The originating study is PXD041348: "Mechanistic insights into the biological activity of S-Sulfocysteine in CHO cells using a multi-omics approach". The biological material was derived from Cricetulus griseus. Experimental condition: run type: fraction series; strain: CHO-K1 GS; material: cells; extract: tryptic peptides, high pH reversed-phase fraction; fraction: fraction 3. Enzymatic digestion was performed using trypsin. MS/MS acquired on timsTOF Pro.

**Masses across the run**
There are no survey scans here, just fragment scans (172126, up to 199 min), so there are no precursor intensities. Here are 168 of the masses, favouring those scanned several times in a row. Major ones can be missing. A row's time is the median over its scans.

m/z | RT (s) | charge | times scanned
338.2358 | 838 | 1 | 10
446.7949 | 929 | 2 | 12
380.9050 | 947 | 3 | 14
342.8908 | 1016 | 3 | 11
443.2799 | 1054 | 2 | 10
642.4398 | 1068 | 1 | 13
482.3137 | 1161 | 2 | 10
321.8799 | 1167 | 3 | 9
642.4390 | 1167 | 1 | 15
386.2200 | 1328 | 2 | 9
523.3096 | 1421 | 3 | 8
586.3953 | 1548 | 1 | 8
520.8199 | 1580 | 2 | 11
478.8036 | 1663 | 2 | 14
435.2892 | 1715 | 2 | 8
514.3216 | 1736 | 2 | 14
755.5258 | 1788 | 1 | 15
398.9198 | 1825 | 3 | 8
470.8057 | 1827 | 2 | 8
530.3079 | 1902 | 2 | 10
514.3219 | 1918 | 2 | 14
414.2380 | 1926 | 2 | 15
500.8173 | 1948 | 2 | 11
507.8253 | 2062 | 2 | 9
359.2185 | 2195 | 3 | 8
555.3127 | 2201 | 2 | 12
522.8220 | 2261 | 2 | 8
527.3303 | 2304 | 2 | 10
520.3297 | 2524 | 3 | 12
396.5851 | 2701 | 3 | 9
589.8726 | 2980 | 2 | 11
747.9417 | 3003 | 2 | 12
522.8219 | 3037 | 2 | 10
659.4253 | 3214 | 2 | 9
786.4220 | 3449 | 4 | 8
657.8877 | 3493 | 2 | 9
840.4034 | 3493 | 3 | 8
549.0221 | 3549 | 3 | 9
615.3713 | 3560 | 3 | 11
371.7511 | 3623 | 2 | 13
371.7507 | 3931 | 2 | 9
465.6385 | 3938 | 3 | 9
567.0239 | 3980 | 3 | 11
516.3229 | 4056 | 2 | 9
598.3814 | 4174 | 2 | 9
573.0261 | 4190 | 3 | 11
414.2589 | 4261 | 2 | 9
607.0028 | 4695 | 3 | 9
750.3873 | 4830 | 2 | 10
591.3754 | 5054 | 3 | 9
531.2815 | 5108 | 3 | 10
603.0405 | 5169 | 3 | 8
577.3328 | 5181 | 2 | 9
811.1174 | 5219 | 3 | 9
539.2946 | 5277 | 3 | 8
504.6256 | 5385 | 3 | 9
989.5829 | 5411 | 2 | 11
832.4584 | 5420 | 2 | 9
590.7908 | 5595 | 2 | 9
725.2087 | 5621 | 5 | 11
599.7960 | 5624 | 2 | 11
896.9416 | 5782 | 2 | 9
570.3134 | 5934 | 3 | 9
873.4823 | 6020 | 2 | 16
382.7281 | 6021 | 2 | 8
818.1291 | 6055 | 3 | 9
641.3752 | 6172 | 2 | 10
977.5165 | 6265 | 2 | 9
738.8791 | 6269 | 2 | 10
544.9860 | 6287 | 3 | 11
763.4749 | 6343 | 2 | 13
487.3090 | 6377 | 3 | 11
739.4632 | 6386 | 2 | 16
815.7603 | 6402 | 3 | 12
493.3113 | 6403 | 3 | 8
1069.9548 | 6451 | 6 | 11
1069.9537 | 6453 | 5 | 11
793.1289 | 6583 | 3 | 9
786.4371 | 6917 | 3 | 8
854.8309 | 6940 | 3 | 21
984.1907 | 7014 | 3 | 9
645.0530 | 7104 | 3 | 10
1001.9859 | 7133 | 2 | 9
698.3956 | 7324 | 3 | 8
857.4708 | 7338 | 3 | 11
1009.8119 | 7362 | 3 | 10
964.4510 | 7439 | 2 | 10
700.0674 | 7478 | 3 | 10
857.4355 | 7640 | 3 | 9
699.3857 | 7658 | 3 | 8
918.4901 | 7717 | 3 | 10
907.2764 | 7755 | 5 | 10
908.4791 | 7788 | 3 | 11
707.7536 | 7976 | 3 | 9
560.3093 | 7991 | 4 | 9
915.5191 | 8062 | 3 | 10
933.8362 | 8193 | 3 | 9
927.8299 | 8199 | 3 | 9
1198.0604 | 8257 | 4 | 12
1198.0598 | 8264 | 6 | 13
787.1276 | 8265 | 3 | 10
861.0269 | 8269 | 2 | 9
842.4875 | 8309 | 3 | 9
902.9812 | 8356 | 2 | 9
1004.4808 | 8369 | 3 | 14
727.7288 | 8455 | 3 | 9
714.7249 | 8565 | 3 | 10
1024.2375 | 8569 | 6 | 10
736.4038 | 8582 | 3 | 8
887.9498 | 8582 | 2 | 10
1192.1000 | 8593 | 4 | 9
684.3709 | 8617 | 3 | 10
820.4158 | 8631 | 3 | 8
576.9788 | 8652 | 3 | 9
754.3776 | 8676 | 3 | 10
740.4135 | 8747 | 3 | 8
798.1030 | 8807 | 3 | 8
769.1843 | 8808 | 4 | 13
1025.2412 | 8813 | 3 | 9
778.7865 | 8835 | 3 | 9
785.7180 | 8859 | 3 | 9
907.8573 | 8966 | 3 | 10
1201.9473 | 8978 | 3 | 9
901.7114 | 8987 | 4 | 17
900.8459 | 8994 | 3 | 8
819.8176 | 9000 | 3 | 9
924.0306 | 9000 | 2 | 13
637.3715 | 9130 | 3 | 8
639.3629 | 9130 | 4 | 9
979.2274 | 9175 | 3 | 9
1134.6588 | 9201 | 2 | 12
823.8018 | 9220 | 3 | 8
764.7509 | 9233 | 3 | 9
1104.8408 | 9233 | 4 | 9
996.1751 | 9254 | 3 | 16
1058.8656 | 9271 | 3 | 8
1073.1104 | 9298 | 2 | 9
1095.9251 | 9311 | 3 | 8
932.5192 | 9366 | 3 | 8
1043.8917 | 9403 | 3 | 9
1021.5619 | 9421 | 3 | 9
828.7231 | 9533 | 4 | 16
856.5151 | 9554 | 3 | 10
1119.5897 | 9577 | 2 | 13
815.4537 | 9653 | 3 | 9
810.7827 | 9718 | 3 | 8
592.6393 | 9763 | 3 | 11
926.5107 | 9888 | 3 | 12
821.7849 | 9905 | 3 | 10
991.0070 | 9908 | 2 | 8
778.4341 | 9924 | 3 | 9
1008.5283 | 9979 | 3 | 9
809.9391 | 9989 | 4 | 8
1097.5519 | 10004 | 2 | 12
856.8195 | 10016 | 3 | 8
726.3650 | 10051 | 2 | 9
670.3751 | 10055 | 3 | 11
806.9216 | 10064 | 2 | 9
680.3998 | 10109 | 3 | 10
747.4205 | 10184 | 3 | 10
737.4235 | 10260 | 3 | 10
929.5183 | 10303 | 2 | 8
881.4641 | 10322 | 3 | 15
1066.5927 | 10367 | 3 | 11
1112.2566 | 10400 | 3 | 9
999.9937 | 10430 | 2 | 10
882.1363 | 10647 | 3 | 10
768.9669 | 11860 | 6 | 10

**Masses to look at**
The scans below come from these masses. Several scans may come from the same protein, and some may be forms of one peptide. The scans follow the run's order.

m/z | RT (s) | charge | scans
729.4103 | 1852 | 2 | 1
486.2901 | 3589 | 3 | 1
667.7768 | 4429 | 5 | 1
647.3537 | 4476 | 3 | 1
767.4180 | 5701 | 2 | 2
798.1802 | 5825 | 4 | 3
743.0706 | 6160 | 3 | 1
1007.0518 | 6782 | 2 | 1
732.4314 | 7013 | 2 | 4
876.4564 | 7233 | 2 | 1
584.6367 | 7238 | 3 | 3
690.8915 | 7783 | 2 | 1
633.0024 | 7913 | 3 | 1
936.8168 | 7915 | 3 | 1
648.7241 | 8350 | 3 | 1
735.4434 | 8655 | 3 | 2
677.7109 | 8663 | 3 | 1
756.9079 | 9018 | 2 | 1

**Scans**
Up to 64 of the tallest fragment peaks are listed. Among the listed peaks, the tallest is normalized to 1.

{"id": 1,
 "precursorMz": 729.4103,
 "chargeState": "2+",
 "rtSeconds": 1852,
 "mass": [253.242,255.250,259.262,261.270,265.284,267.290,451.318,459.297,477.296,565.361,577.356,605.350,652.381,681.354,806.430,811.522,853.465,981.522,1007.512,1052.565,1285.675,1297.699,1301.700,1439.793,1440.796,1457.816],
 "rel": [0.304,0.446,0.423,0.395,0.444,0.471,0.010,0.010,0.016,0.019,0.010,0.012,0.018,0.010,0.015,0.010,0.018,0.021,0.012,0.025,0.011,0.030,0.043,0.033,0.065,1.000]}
Best hit: [TMTpro]-TAQSNSNK[TMTpro] (prob. 90%)
Protein: Lactadherin isoform X5 (Mfge8, A0A9J7JJT4)
Explained peaks: 451.318 = y1; 477.296 = b2; 565.361 = y2; 577.356 = a3; 605.350 = b3; 806.430 = b5; 853.465 = y5; 981.522 = y6; 1007.512 = b7; 1052.565 = y7; 1457.816 = precursor

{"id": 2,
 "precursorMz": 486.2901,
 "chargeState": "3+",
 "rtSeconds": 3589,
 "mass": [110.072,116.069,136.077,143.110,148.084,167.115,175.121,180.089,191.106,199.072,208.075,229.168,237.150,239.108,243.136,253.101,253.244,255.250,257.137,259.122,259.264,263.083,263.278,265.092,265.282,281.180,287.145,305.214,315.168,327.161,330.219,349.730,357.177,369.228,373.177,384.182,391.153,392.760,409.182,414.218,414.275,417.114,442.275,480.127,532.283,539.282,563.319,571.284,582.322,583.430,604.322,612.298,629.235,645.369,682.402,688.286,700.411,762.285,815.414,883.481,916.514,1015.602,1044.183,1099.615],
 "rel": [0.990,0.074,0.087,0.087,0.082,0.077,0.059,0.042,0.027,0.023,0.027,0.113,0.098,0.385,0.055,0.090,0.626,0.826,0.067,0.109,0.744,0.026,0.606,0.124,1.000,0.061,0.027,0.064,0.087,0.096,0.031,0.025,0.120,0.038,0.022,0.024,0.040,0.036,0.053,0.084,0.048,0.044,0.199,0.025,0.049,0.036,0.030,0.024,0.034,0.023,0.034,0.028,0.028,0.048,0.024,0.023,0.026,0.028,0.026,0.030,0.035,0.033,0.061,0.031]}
Best hit: [TMTpro]-HVTGIITQGAR (prob. 95%)
Protein: Lactadherin isoform X5 (Mfge8, A0A9J7JJT4)
Explained peaks: 110.072 = imm H; 175.121 = y1; 305.214 = tag ion; 414.275 = a1; 442.275 = b1; 532.283 = y5; 645.369 = y6; 916.514 = y9; 1015.602 = y10

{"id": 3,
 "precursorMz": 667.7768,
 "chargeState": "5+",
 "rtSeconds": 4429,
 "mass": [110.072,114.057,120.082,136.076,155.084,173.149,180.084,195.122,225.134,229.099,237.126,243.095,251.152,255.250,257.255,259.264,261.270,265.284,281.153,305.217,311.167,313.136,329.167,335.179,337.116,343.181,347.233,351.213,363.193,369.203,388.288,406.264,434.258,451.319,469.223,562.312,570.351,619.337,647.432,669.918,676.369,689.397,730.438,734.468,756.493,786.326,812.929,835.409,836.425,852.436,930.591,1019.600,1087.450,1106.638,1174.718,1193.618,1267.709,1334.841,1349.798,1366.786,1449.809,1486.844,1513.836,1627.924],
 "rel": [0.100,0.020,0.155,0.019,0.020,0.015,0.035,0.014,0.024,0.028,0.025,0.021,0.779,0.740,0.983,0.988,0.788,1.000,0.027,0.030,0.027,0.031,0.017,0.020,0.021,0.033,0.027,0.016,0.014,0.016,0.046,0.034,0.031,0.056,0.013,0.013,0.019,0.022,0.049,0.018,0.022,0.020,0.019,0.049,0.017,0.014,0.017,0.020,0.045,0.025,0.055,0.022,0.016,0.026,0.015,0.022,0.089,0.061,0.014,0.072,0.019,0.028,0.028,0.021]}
Best hit: [TMTpro]-EQGTDK[TMTpro]VFLGNSDNNSHK[TMTpro]K[TMTpro] (prob. 90%)
Protein: Lactadherin isoform X5 (Mfge8, A0A9J7JJT4)
Explained peaks: 110.072 = imm H; 120.082 = imm F; 406.264 = a1; 434.258 = b1; 451.319 = y1; 562.312 = b2; 619.337 = b3; 835.409 = b5; 1267.709 = b6; 1366.786 = b7; 1513.836 = b8

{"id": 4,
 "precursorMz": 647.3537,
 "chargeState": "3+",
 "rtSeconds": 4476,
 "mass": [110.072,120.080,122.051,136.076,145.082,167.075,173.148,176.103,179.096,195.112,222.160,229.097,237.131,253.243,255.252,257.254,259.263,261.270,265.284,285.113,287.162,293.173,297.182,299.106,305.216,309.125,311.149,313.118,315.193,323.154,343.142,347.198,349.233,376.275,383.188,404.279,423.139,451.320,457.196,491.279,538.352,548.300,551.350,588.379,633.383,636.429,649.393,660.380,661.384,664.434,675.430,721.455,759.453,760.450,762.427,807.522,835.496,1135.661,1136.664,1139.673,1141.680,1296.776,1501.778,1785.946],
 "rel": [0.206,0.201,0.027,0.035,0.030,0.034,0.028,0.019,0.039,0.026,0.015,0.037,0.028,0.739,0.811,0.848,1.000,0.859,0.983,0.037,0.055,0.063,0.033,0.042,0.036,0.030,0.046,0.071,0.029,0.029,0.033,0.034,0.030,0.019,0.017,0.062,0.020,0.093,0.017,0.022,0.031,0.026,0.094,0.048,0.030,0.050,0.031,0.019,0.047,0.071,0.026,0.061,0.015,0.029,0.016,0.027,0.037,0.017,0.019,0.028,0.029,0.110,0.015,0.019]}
Best hit: [TMTpro]-VFLGNSDNNSHK[TMTpro] (prob. 90%)
Protein: Lactadherin isoform X5 (Mfge8, A0A9J7JJT4)
Explained peaks: 110.072 = imm H; 120.080 = imm F; 305.216 = tag ion; 404.279 = b1; 451.320 = y1; 551.350 = b2; 588.379 = y2; 664.434 = b3; 721.455 = b4; 835.496 = b5

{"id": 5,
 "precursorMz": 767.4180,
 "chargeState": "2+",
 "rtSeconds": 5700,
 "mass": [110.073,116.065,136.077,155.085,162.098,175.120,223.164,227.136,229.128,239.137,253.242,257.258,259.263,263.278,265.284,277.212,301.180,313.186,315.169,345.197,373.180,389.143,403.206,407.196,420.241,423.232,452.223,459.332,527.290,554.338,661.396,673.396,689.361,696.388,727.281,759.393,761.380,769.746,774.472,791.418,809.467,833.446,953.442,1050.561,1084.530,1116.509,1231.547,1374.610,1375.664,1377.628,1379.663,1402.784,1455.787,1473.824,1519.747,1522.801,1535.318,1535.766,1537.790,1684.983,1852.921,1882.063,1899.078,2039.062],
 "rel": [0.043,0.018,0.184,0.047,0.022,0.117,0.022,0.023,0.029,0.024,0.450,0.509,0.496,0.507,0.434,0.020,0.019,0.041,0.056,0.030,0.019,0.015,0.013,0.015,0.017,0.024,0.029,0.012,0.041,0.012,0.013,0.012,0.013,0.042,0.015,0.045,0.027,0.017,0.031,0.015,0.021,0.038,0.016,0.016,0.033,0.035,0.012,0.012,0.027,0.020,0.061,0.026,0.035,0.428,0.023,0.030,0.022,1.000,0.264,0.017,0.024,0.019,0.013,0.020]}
Best hit: no peptide assigned

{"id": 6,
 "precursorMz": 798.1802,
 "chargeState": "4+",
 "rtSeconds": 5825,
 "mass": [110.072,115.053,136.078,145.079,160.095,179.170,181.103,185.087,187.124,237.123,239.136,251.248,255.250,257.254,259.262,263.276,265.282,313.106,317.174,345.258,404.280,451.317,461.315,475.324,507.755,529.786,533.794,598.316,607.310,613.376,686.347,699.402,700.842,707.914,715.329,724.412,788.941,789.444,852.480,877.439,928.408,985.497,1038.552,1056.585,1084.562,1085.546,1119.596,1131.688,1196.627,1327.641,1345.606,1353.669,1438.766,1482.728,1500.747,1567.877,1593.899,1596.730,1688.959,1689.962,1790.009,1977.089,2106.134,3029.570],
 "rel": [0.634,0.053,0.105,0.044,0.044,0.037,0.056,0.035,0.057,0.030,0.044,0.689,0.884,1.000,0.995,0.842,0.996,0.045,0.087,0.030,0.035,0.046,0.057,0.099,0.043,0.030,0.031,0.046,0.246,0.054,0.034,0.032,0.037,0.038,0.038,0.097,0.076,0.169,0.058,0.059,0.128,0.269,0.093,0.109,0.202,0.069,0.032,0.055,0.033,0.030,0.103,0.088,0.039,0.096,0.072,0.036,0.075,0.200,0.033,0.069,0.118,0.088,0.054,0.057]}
Best hit: [TMTpro]-VAHSNDGVEWTIYK[TMTpro]EQGTDK[TMTpro] (prob. 99%)
Protein: Lactadherin isoform X5 (Mfge8, A0A9J7JJT4)
Explained peaks: 110.072 = imm H; 136.078 = imm Y; 404.280 = b1; 451.317 = y1; 475.324 = b2; 607.310 = b9++; 699.402 = b4; 724.412 = y4; 788.941 = y8++; 852.480 = y5; 985.497 = b7; 1084.562 = b8; 1482.728 = b11-H2O; 1500.747 = b11; 1689.962 = y9; 1977.089 = y11; 2106.134 = y12

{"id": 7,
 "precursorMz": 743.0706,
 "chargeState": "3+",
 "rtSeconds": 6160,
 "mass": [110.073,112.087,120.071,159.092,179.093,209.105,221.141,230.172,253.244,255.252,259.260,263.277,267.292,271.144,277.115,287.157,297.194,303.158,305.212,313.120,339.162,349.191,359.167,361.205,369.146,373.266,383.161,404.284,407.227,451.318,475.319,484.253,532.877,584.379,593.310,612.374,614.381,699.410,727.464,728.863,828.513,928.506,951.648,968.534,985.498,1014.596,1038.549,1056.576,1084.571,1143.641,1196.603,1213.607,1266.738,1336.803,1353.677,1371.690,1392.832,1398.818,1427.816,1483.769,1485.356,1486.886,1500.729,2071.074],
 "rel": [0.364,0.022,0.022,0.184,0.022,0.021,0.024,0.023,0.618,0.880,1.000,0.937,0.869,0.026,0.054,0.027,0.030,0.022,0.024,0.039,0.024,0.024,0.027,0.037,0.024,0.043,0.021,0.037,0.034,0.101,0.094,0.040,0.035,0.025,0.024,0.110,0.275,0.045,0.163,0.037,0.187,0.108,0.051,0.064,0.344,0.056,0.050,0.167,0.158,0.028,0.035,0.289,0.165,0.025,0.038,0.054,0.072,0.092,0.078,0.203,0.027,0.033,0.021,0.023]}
Relative to scan 6, this peptide measures about 962.50 Da lighter. Recurring here: scan 6's b1, b2, b4, b7, b8, b11 and y1. Shifted by that mass: scan 6's y9 to 727.464 (y3 here), y11 to 1014.596 (y5 here), y12 to 1143.641 (y6 here).
Best hit: [TMTpro]-VAHSNDGVEWTIYK[TMTpro] (prob. 99%)
Protein: Lactadherin isoform X5 (Mfge8, A0A9J7JJT4)
Explained peaks: 110.073 = imm H; 159.092 = imm W; 305.212 = tag ion; 404.284 = b1; 407.227 = b5++; 451.318 = y1; 475.319 = b2; 484.253 = b7-H2O++; 584.379 = a3; 612.374 = b3; 614.381 = y2; 699.410 = b4; 727.464 = y3; 828.513 = y4; 985.498 = b7; 1014.596 = y5; 1056.576 = a8; 1084.571 = b8; 1143.641 = y6; 1213.607 = b9; 1500.729 = b11

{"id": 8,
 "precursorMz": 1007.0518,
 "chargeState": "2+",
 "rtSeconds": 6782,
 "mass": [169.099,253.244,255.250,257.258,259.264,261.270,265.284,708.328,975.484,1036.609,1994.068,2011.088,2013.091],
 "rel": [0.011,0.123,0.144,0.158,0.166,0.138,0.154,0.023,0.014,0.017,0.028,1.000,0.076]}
Best hit: [TMTpro]-DFGQVQYVASYK[TMTpro] (prob. 60%)
Protein: Lactadherin isoform X5 (Mfge8, A0A9J7JJT4), if the peptide is right
Explained peaks: 2013.091 = precursor

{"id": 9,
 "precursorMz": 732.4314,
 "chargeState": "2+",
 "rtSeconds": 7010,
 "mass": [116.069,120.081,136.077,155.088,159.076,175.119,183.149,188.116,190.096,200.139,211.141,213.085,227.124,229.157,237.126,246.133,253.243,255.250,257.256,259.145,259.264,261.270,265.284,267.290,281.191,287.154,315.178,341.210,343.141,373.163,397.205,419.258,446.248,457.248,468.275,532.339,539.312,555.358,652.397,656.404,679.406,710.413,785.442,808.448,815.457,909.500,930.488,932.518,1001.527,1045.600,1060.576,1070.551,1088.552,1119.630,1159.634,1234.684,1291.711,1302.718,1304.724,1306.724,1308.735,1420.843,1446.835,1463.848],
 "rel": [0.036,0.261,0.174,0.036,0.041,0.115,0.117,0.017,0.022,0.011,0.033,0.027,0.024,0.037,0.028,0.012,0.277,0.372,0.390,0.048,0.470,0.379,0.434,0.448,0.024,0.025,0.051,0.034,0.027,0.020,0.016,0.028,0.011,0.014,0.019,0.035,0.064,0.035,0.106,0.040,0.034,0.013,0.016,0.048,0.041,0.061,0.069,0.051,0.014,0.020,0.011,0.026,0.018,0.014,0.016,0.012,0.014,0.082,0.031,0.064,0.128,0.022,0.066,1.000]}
Best hit: [TMTpro]-NIFETPIVAR (prob. 90%)
Protein: Lactadherin isoform X5 (Mfge8, A0A9J7JJT4)
Explained peaks: 120.081 = imm F; 175.119 = y1; 419.258 = b1; 532.339 = b2; 555.358 = y5; 656.404 = y6; 679.406 = b3; 785.442 = y7; 808.448 = b4; 909.500 = b5; 932.518 = y8; 1045.600 = y9; 1119.630 = b7; 1463.848 = precursor

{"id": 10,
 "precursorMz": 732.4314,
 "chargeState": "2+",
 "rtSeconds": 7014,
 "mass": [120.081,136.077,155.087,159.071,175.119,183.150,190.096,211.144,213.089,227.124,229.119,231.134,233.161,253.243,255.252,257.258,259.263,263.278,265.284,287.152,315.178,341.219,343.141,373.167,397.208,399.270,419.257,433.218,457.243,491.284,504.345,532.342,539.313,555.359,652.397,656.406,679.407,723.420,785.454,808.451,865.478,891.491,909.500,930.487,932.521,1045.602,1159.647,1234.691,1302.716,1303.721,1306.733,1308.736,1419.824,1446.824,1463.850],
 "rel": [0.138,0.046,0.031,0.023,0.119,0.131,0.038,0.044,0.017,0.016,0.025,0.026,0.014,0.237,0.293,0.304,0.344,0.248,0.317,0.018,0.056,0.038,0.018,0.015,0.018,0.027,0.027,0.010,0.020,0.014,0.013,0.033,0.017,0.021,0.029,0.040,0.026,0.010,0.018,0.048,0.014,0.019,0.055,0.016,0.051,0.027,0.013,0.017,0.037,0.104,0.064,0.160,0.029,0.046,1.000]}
Same precursor as scan 9 and at about the same time. Shared peaks include that scan's b4, b5, y1, y5, y6, y7, y8 and y9.
Best hit: [TMTpro]-NIFETPIVAR (prob. 90%)
Protein: Lactadherin isoform X5 (Mfge8, A0A9J7JJT4)
Explained peaks: 120.081 = imm F; 175.119 = y1; 419.257 = b1; 504.345 = a2; 532.342 = b2; 555.359 = y5; 656.406 = y6; 679.407 = b3; 723.420 = precursor-H2O++; 785.454 = y7; 808.451 = b4; 891.491 = b5-H2O; 909.500 = b5; 932.521 = y8; 1045.602 = y9; 1463.850 = precursor

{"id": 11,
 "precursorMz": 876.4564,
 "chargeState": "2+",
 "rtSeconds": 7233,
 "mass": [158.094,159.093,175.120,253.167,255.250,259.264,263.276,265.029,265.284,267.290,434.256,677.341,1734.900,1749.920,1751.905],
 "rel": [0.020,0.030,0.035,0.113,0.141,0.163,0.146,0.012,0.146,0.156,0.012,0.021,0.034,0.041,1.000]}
Best hit: [TMTpro]-EWLQVDLC[Carbamidomethyl]TQR (prob. 90%)
Protein: Lactadherin isoform X5 (Mfge8, A0A9J7JJT4)
Explained peaks: 158.094 = y1-NH3; 159.093 = imm W; 175.120 = y1; 434.256 = b1; 677.341 = y5; 1751.905 = precursor

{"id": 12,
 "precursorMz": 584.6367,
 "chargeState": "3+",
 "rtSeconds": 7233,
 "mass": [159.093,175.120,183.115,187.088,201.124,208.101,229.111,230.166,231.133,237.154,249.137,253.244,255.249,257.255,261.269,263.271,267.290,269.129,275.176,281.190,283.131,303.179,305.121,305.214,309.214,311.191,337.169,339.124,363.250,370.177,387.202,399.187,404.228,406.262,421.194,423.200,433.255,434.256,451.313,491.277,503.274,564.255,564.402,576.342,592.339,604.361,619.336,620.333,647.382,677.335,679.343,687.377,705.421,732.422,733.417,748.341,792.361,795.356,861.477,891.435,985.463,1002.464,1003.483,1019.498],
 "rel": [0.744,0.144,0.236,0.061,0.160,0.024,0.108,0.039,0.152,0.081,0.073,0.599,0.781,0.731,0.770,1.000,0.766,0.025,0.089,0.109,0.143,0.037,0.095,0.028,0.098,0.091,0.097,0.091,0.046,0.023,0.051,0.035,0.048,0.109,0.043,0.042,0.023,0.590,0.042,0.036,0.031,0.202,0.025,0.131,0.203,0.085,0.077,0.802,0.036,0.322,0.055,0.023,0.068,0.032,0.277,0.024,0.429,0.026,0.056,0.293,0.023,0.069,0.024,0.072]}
The same neutral mass as scan 11, in a different charge state and at about the same time. Recurring here: that scan's b1, y1 and y5.
Best hit: [TMTpro]-EWLQVDLC[Carbamidomethyl]TQR (prob. 99%)
Protein: Lactadherin isoform X5 (Mfge8, A0A9J7JJT4)
Explained peaks: 159.093 = imm W; 175.120 = y1; 303.179 = y2; 305.214 = tag ion; 387.202 = y3-NH3; 404.228 = y3; 406.262 = a1; 434.256 = b1; 564.255 = y4; 592.339 = a2; 620.333 = b2; 677.335 = y5; 705.421 = a3; 733.417 = b3; 792.361 = y6; 861.477 = b4; 891.435 = y7; 1002.464 = y8-NH3; 1019.498 = y8

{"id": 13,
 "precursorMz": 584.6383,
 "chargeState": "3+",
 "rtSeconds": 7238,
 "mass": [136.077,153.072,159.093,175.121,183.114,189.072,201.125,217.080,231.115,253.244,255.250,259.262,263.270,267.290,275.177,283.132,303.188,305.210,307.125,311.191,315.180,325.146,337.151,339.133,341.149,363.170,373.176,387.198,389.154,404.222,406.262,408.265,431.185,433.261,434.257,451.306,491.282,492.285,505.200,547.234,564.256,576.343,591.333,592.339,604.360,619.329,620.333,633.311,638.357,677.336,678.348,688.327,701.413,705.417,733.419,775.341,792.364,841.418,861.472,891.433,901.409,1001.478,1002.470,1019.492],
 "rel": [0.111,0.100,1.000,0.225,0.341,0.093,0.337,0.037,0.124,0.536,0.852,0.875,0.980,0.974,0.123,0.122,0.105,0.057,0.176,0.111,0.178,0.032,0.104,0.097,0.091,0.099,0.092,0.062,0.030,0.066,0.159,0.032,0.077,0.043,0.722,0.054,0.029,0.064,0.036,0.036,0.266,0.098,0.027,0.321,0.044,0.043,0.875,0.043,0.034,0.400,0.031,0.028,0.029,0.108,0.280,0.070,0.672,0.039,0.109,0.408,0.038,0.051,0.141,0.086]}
The same precursor as scan 12 and at about the same time. The peaks in common include scan 12's b4, y1, y3, y4, y5, y6, y7 and y8.
Best hit: [TMTpro]-EWLQVDLC[Carbamidomethyl]TQR (prob. 99%)
Protein: Lactadherin isoform X5 (Mfge8, A0A9J7JJT4)
Explained peaks: 159.093 = imm W; 175.121 = y1; 387.198 = y3-NH3; 404.222 = y3; 406.262 = a1; 434.257 = b1; 547.234 = y4-NH3; 564.256 = y4; 592.339 = a2; 620.333 = b2; 677.336 = y5; 705.417 = a3; 733.419 = b3; 775.341 = y6-NH3; 792.364 = y6; 861.472 = b4; 891.433 = y7; 1001.478 = y8-H2O; 1002.470 = y8-NH3; 1019.492 = y8

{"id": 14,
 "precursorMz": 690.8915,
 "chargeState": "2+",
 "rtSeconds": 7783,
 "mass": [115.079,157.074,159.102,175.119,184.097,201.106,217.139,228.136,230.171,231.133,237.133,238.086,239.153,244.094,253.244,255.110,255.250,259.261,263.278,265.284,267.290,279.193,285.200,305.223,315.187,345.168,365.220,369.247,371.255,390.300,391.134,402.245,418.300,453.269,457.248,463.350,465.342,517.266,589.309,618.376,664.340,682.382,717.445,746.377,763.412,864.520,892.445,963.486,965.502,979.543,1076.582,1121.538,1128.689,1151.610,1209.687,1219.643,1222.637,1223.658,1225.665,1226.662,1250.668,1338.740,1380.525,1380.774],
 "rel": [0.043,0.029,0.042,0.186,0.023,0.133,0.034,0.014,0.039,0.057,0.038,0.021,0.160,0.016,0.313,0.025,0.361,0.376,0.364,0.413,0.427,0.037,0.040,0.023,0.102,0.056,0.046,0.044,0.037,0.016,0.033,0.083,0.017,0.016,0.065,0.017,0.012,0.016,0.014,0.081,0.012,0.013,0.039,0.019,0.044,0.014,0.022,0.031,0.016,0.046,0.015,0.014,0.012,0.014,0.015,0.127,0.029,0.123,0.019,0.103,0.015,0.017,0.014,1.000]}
Best hit: [TMTpro]-LAEVFDLNR (prob. 90%)
Protein: Kelch-like protein 22 (Klhl22, A0A8C2M4F1)
Explained peaks: 175.119 = y1; 390.300 = a1; 402.245 = y3; 418.300 = b1; 517.266 = y4; 618.376 = b3; 664.340 = y5; 682.382 = precursor-NH3++; 717.445 = b4; 746.377 = y6-NH3; 763.412 = y6; 864.520 = b5; 892.445 = y7; 963.486 = y8; 979.543 = b6; 1380.774 = precursor

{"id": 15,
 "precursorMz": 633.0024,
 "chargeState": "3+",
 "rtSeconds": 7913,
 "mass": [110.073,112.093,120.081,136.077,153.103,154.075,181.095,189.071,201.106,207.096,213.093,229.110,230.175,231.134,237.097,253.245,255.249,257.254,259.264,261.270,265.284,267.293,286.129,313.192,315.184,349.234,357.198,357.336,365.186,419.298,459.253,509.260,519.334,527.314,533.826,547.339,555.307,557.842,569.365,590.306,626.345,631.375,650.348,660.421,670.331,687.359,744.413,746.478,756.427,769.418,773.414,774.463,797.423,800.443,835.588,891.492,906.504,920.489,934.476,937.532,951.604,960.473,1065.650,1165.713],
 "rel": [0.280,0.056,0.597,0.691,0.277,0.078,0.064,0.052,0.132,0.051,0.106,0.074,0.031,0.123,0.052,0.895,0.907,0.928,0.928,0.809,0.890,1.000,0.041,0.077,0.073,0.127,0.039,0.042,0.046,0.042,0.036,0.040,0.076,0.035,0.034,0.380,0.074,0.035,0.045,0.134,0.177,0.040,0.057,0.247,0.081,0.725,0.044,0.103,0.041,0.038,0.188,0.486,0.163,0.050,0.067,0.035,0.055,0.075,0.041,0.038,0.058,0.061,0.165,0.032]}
Best hit: [TMTpro]-LELNYC[Carbamidomethyl]IPMGVQR (prob. 99%)
Protein: Sorting and assembly machinery component 50 homolog (A0A8C2MPX0)
Explained peaks: 136.077 = imm Y; 547.339 = b2; 590.306 = y5; 660.421 = b3; 670.331 = y6-NH3; 687.359 = y6; 774.463 = b4; 800.443 = y7; 937.532 = b5; 960.473 = y8

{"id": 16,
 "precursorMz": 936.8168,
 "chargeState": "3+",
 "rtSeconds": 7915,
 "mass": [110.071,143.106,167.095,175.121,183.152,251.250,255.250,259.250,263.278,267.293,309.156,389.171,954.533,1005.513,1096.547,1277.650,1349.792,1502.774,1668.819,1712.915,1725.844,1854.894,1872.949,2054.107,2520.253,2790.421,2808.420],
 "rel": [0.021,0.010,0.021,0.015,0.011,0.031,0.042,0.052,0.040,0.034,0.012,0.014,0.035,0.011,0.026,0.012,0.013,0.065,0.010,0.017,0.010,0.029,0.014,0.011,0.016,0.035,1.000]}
Best hit: [TMTpro]-QWSMVC[Carbamidomethyl]PLPAGHGEPGIAVLDNR (prob. 90%)
Protein: Kelch-like protein 22 (Klhl22, A0A8C2M4F1)
Explained peaks: 110.071 = imm H; 175.121 = y1; 954.533 = y9; 1277.650 = y12; 1502.774 = y15; 1668.819 = b12; 1712.915 = y17; 1725.844 = b13; 1854.894 = b14; 1872.949 = y18; 2520.253 = b21; 2808.420 = precursor

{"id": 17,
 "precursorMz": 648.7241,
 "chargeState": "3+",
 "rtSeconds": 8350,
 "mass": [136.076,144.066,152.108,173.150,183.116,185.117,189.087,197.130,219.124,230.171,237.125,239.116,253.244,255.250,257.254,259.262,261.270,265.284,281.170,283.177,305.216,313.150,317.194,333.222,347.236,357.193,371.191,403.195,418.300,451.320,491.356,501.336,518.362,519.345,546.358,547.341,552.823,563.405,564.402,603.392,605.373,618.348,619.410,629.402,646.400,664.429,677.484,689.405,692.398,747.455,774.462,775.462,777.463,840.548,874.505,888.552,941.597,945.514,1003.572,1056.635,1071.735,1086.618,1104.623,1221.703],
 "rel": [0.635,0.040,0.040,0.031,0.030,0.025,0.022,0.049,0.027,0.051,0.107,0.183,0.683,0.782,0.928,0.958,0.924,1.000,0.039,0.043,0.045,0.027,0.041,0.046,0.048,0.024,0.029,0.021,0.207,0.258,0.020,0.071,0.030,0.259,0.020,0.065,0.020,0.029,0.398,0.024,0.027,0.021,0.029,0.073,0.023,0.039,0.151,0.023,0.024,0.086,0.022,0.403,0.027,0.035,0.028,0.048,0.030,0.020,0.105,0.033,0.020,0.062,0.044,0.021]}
Best hit: [TMTpro]-LTQQLDTYILK[TMTpro] (prob. 99%)
Protein: Kelch-like protein 22 (Klhl22, A0A8C2M4F1)
Explained peaks: 136.076 = imm Y; 305.216 = tag ion; 418.300 = b1; 451.320 = y1; 491.356 = a2; 501.336 = b2-H2O; 519.345 = b2; 564.402 = y2; 619.410 = a3; 629.402 = b3-H2O; 677.484 = y3; 775.462 = b4; 840.548 = y4; 888.552 = b5; 941.597 = y5; 1003.572 = b6; 1056.635 = y6; 1086.618 = b7-H2O; 1104.623 = b7

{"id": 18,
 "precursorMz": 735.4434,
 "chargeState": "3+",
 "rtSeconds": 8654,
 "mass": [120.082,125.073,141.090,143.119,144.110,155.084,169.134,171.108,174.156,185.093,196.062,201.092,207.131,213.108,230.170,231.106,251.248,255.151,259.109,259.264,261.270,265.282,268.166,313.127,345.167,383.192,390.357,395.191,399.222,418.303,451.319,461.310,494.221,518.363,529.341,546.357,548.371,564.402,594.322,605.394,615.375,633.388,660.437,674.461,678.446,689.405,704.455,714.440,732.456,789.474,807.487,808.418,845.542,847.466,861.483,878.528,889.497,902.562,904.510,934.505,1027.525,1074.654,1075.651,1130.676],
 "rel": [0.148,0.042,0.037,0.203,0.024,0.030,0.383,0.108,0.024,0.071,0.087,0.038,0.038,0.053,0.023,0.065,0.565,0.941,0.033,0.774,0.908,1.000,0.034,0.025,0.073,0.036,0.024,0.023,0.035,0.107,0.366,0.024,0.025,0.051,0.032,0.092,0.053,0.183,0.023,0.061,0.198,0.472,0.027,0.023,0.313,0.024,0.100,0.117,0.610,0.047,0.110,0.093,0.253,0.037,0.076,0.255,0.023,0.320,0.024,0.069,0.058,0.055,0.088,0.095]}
Best hit: [TMTpro]-LGASVIGIDPVAENIK[TMTpro] (prob. 99%)
Protein: Ubiquinone biosynthesis O-methyltransferase, mitochondrial (Coq3, A0A9J7FKH8)
Explained peaks: 268.166 = internal-PVA; 383.192 = internal-GIDP; 399.222 = internal-IGID; 418.303 = b1; 451.319 = y1; 518.363 = a3; 546.357 = b3; 564.402 = y2; 605.394 = a4; 615.375 = b4-H2O; 633.388 = b4; 660.437 = y3-H2O; 678.446 = y3; 714.440 = b5-H2O; 732.456 = b5; 789.474 = y4-H2O; 807.487 = y4; 845.542 = b6; 878.528 = y5; 902.562 = b7; 1074.654 = y7; 1130.676 = b9

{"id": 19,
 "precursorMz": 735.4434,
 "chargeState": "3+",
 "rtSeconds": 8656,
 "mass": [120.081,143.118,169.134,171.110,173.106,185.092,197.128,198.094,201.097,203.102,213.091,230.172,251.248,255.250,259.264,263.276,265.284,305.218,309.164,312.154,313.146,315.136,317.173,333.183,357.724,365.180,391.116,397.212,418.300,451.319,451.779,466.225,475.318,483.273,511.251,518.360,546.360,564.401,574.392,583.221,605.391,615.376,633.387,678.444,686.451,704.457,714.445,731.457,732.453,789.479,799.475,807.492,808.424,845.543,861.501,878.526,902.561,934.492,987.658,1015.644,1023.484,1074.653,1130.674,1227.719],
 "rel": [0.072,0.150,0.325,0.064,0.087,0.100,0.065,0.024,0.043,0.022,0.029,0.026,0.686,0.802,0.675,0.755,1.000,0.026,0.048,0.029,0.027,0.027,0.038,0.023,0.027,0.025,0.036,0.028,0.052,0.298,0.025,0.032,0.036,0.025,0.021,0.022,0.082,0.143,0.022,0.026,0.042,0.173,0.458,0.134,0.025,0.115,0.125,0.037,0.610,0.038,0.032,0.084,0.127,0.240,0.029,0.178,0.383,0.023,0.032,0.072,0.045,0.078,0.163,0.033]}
The same precursor as scan 18 and at about the same time. Shared peaks include scan 18's b7, b9, y1, y2, y3, y4, y5 and y7.
Best hit: [TMTpro]-LGASVIGIDPVAENIK[TMTpro] (prob. 99%)
Protein: Ubiquinone biosynthesis O-methyltransferase, mitochondrial (Coq3, A0A9J7FKH8)
Explained peaks: 312.154 = internal-DPV; 418.300 = b1; 451.319 = y1; 475.318 = b2; 511.251 = internal-PVAEN; 518.360 = a3; 546.360 = b3; 564.401 = y2; 605.391 = a4; 615.376 = b4-H2O; 633.387 = b4; 678.444 = y3; 704.457 = a5; 714.445 = b5-H2O; 732.453 = b5; 789.479 = y4-H2O; 807.492 = y4; 845.543 = b6; 861.501 = y5-NH3; 878.526 = y5; 902.561 = b7; 1015.644 = b8; 1074.653 = y7; 1130.674 = b9; 1227.719 = b10

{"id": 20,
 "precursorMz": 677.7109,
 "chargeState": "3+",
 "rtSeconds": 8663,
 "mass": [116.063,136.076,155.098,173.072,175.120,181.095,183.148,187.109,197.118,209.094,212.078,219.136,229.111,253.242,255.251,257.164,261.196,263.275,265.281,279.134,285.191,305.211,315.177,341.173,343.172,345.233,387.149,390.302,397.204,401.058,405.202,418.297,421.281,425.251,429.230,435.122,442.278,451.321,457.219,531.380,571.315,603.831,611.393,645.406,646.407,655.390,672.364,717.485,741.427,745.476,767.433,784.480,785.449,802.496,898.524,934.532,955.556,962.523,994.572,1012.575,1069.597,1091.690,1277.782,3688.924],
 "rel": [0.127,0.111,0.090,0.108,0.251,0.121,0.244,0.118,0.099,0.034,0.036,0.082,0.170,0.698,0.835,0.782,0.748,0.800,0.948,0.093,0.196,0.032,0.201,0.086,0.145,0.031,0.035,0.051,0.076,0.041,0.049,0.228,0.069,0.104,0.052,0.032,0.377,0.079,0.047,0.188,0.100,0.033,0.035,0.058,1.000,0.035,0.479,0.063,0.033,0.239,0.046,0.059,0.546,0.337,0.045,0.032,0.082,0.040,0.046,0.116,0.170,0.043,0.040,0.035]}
Best hit: [TMTpro]-IIDVGC[Carbamidomethyl]GGGLLTEPLGR (prob. 99%)
Protein: Ubiquinone biosynthesis O-methyltransferase, mitochondrial (Coq3, A0A9J7FKH8)
Explained peaks: 175.120 = y1; 305.211 = tag ion; 390.302 = a1; 397.204 = internal-EPLG; 418.297 = b1; 425.251 = y4-NH3; 442.278 = y4; 531.380 = b2; 571.315 = y5; 646.407 = b3; 672.364 = y6; 717.485 = a4; 745.476 = b4; 767.433 = y7-H2O; 784.480 = b5-H2O; 785.449 = y7; 802.496 = b5; 898.524 = y8; 934.532 = a6; 955.556 = y9; 962.523 = b6; 994.572 = y10-H2O; 1012.575 = y10; 1069.597 = y11

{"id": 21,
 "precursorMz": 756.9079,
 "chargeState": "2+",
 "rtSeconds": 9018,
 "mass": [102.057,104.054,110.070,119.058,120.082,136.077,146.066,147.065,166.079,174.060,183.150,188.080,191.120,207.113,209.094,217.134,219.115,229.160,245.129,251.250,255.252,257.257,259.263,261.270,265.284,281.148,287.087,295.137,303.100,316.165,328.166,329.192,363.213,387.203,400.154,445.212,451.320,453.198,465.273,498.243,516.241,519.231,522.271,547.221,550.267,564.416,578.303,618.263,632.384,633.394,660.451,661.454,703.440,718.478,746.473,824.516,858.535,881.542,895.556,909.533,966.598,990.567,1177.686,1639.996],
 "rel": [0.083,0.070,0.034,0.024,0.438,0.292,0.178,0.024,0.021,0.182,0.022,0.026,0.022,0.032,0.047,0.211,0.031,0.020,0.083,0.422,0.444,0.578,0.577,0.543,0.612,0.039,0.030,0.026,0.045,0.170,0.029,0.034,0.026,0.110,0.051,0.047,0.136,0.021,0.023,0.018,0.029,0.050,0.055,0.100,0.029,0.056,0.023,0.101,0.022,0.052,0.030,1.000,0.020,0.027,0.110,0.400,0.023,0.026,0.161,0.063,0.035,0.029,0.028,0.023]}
Best hit: [Acetyl]-MEPFAAYPLK[TMTpro] (prob. 99%)
Protein: Glutathione peroxidase (Gpx8, A0A9J7JGT2)
Explained peaks: 104.054 = imm M; 120.082 = imm F; 136.077 = imm Y; 146.066 = a1; 174.060 = b1; 303.100 = b2; 316.165 = internal-PFA; 387.203 = internal-PFAA; 400.154 = b3; 451.320 = y1; 547.221 = b4; 550.267 = internal-PFAAY; 618.263 = b5; 661.454 = y3; 824.516 = y4; 895.556 = y5; 966.598 = y6

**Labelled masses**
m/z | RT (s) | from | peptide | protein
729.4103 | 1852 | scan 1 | [TMTpro]-TAQSNSNK[TMTpro] | Mfge8
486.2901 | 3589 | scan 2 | [TMTpro]-HVTGIITQGAR | Mfge8
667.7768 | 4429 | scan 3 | [TMTpro]-EQGTDK[TMTpro]VFLGNSDNNSHK[TMTpro]K[TMTpro] | Mfge8
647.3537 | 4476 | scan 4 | [TMTpro]-VFLGNSDNNSHK[TMTpro] | Mfge8
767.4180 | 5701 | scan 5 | not assigned | -
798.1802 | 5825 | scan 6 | [TMTpro]-VAHSNDGVEWTIYK[TMTpro]EQGTDK[TMTpro] | Mfge8
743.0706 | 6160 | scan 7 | [TMTpro]-VAHSNDGVEWTIYK[TMTpro] | Mfge8
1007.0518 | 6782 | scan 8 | [TMTpro]-DFGQVQYVASYK[TMTpro] (uncertain) | Mfge8, if the peptide is right
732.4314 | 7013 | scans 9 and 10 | [TMTpro]-NIFETPIVAR | Mfge8
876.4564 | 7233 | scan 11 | [TMTpro]-EWLQVDLC[Carbamidomethyl]TQR | Mfge8
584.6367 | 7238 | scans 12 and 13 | [TMTpro]-EWLQVDLC[Carbamidomethyl]TQR | Mfge8
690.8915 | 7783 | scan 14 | [TMTpro]-LAEVFDLNR | Klhl22
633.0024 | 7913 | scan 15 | [TMTpro]-LELNYC[Carbamidomethyl]IPMGVQR | Sorting and assembly machinery component 50 homolog (A0A8C2MPX0)
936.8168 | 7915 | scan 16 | [TMTpro]-QWSMVC[Carbamidomethyl]PLPAGHGEPGIAVLDNR | Klhl22
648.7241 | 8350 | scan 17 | [TMTpro]-LTQQLDTYILK[TMTpro] | Klhl22
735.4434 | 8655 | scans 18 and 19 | [TMTpro]-LGASVIGIDPVAENIK[TMTpro] | Coq3
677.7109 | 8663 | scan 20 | [TMTpro]-IIDVGC[Carbamidomethyl]GGGLLTEPLGR | Coq3
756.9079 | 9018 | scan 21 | [Acetyl]-MEPFAAYPLK[TMTpro] | Gpx8

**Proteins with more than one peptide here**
- Scans 1, 2, 3, 4, 6, 7, 9, 10, 11, 12 and 13: 8 peptides of Lactadherin isoform X5 (Mfge8, A0A9J7JJT4). These scans cover residues 384-413 and 426-468 of its 490 residues. Scan 8 may belong here too.
- Scans 14, 16 and 17: 3 peptides of Kelch-like protein 22 (Klhl22, A0A8C2M4F1). These scans cover residues 158-177 and 523-545 of its 635 residues.
- Scans 18, 19 and 20: 2 peptides of Ubiquinone biosynthesis O-methyltransferase, mitochondrial (Coq3, A0A9J7FKH8). These scans cover residues 152-184 of its 371 residues.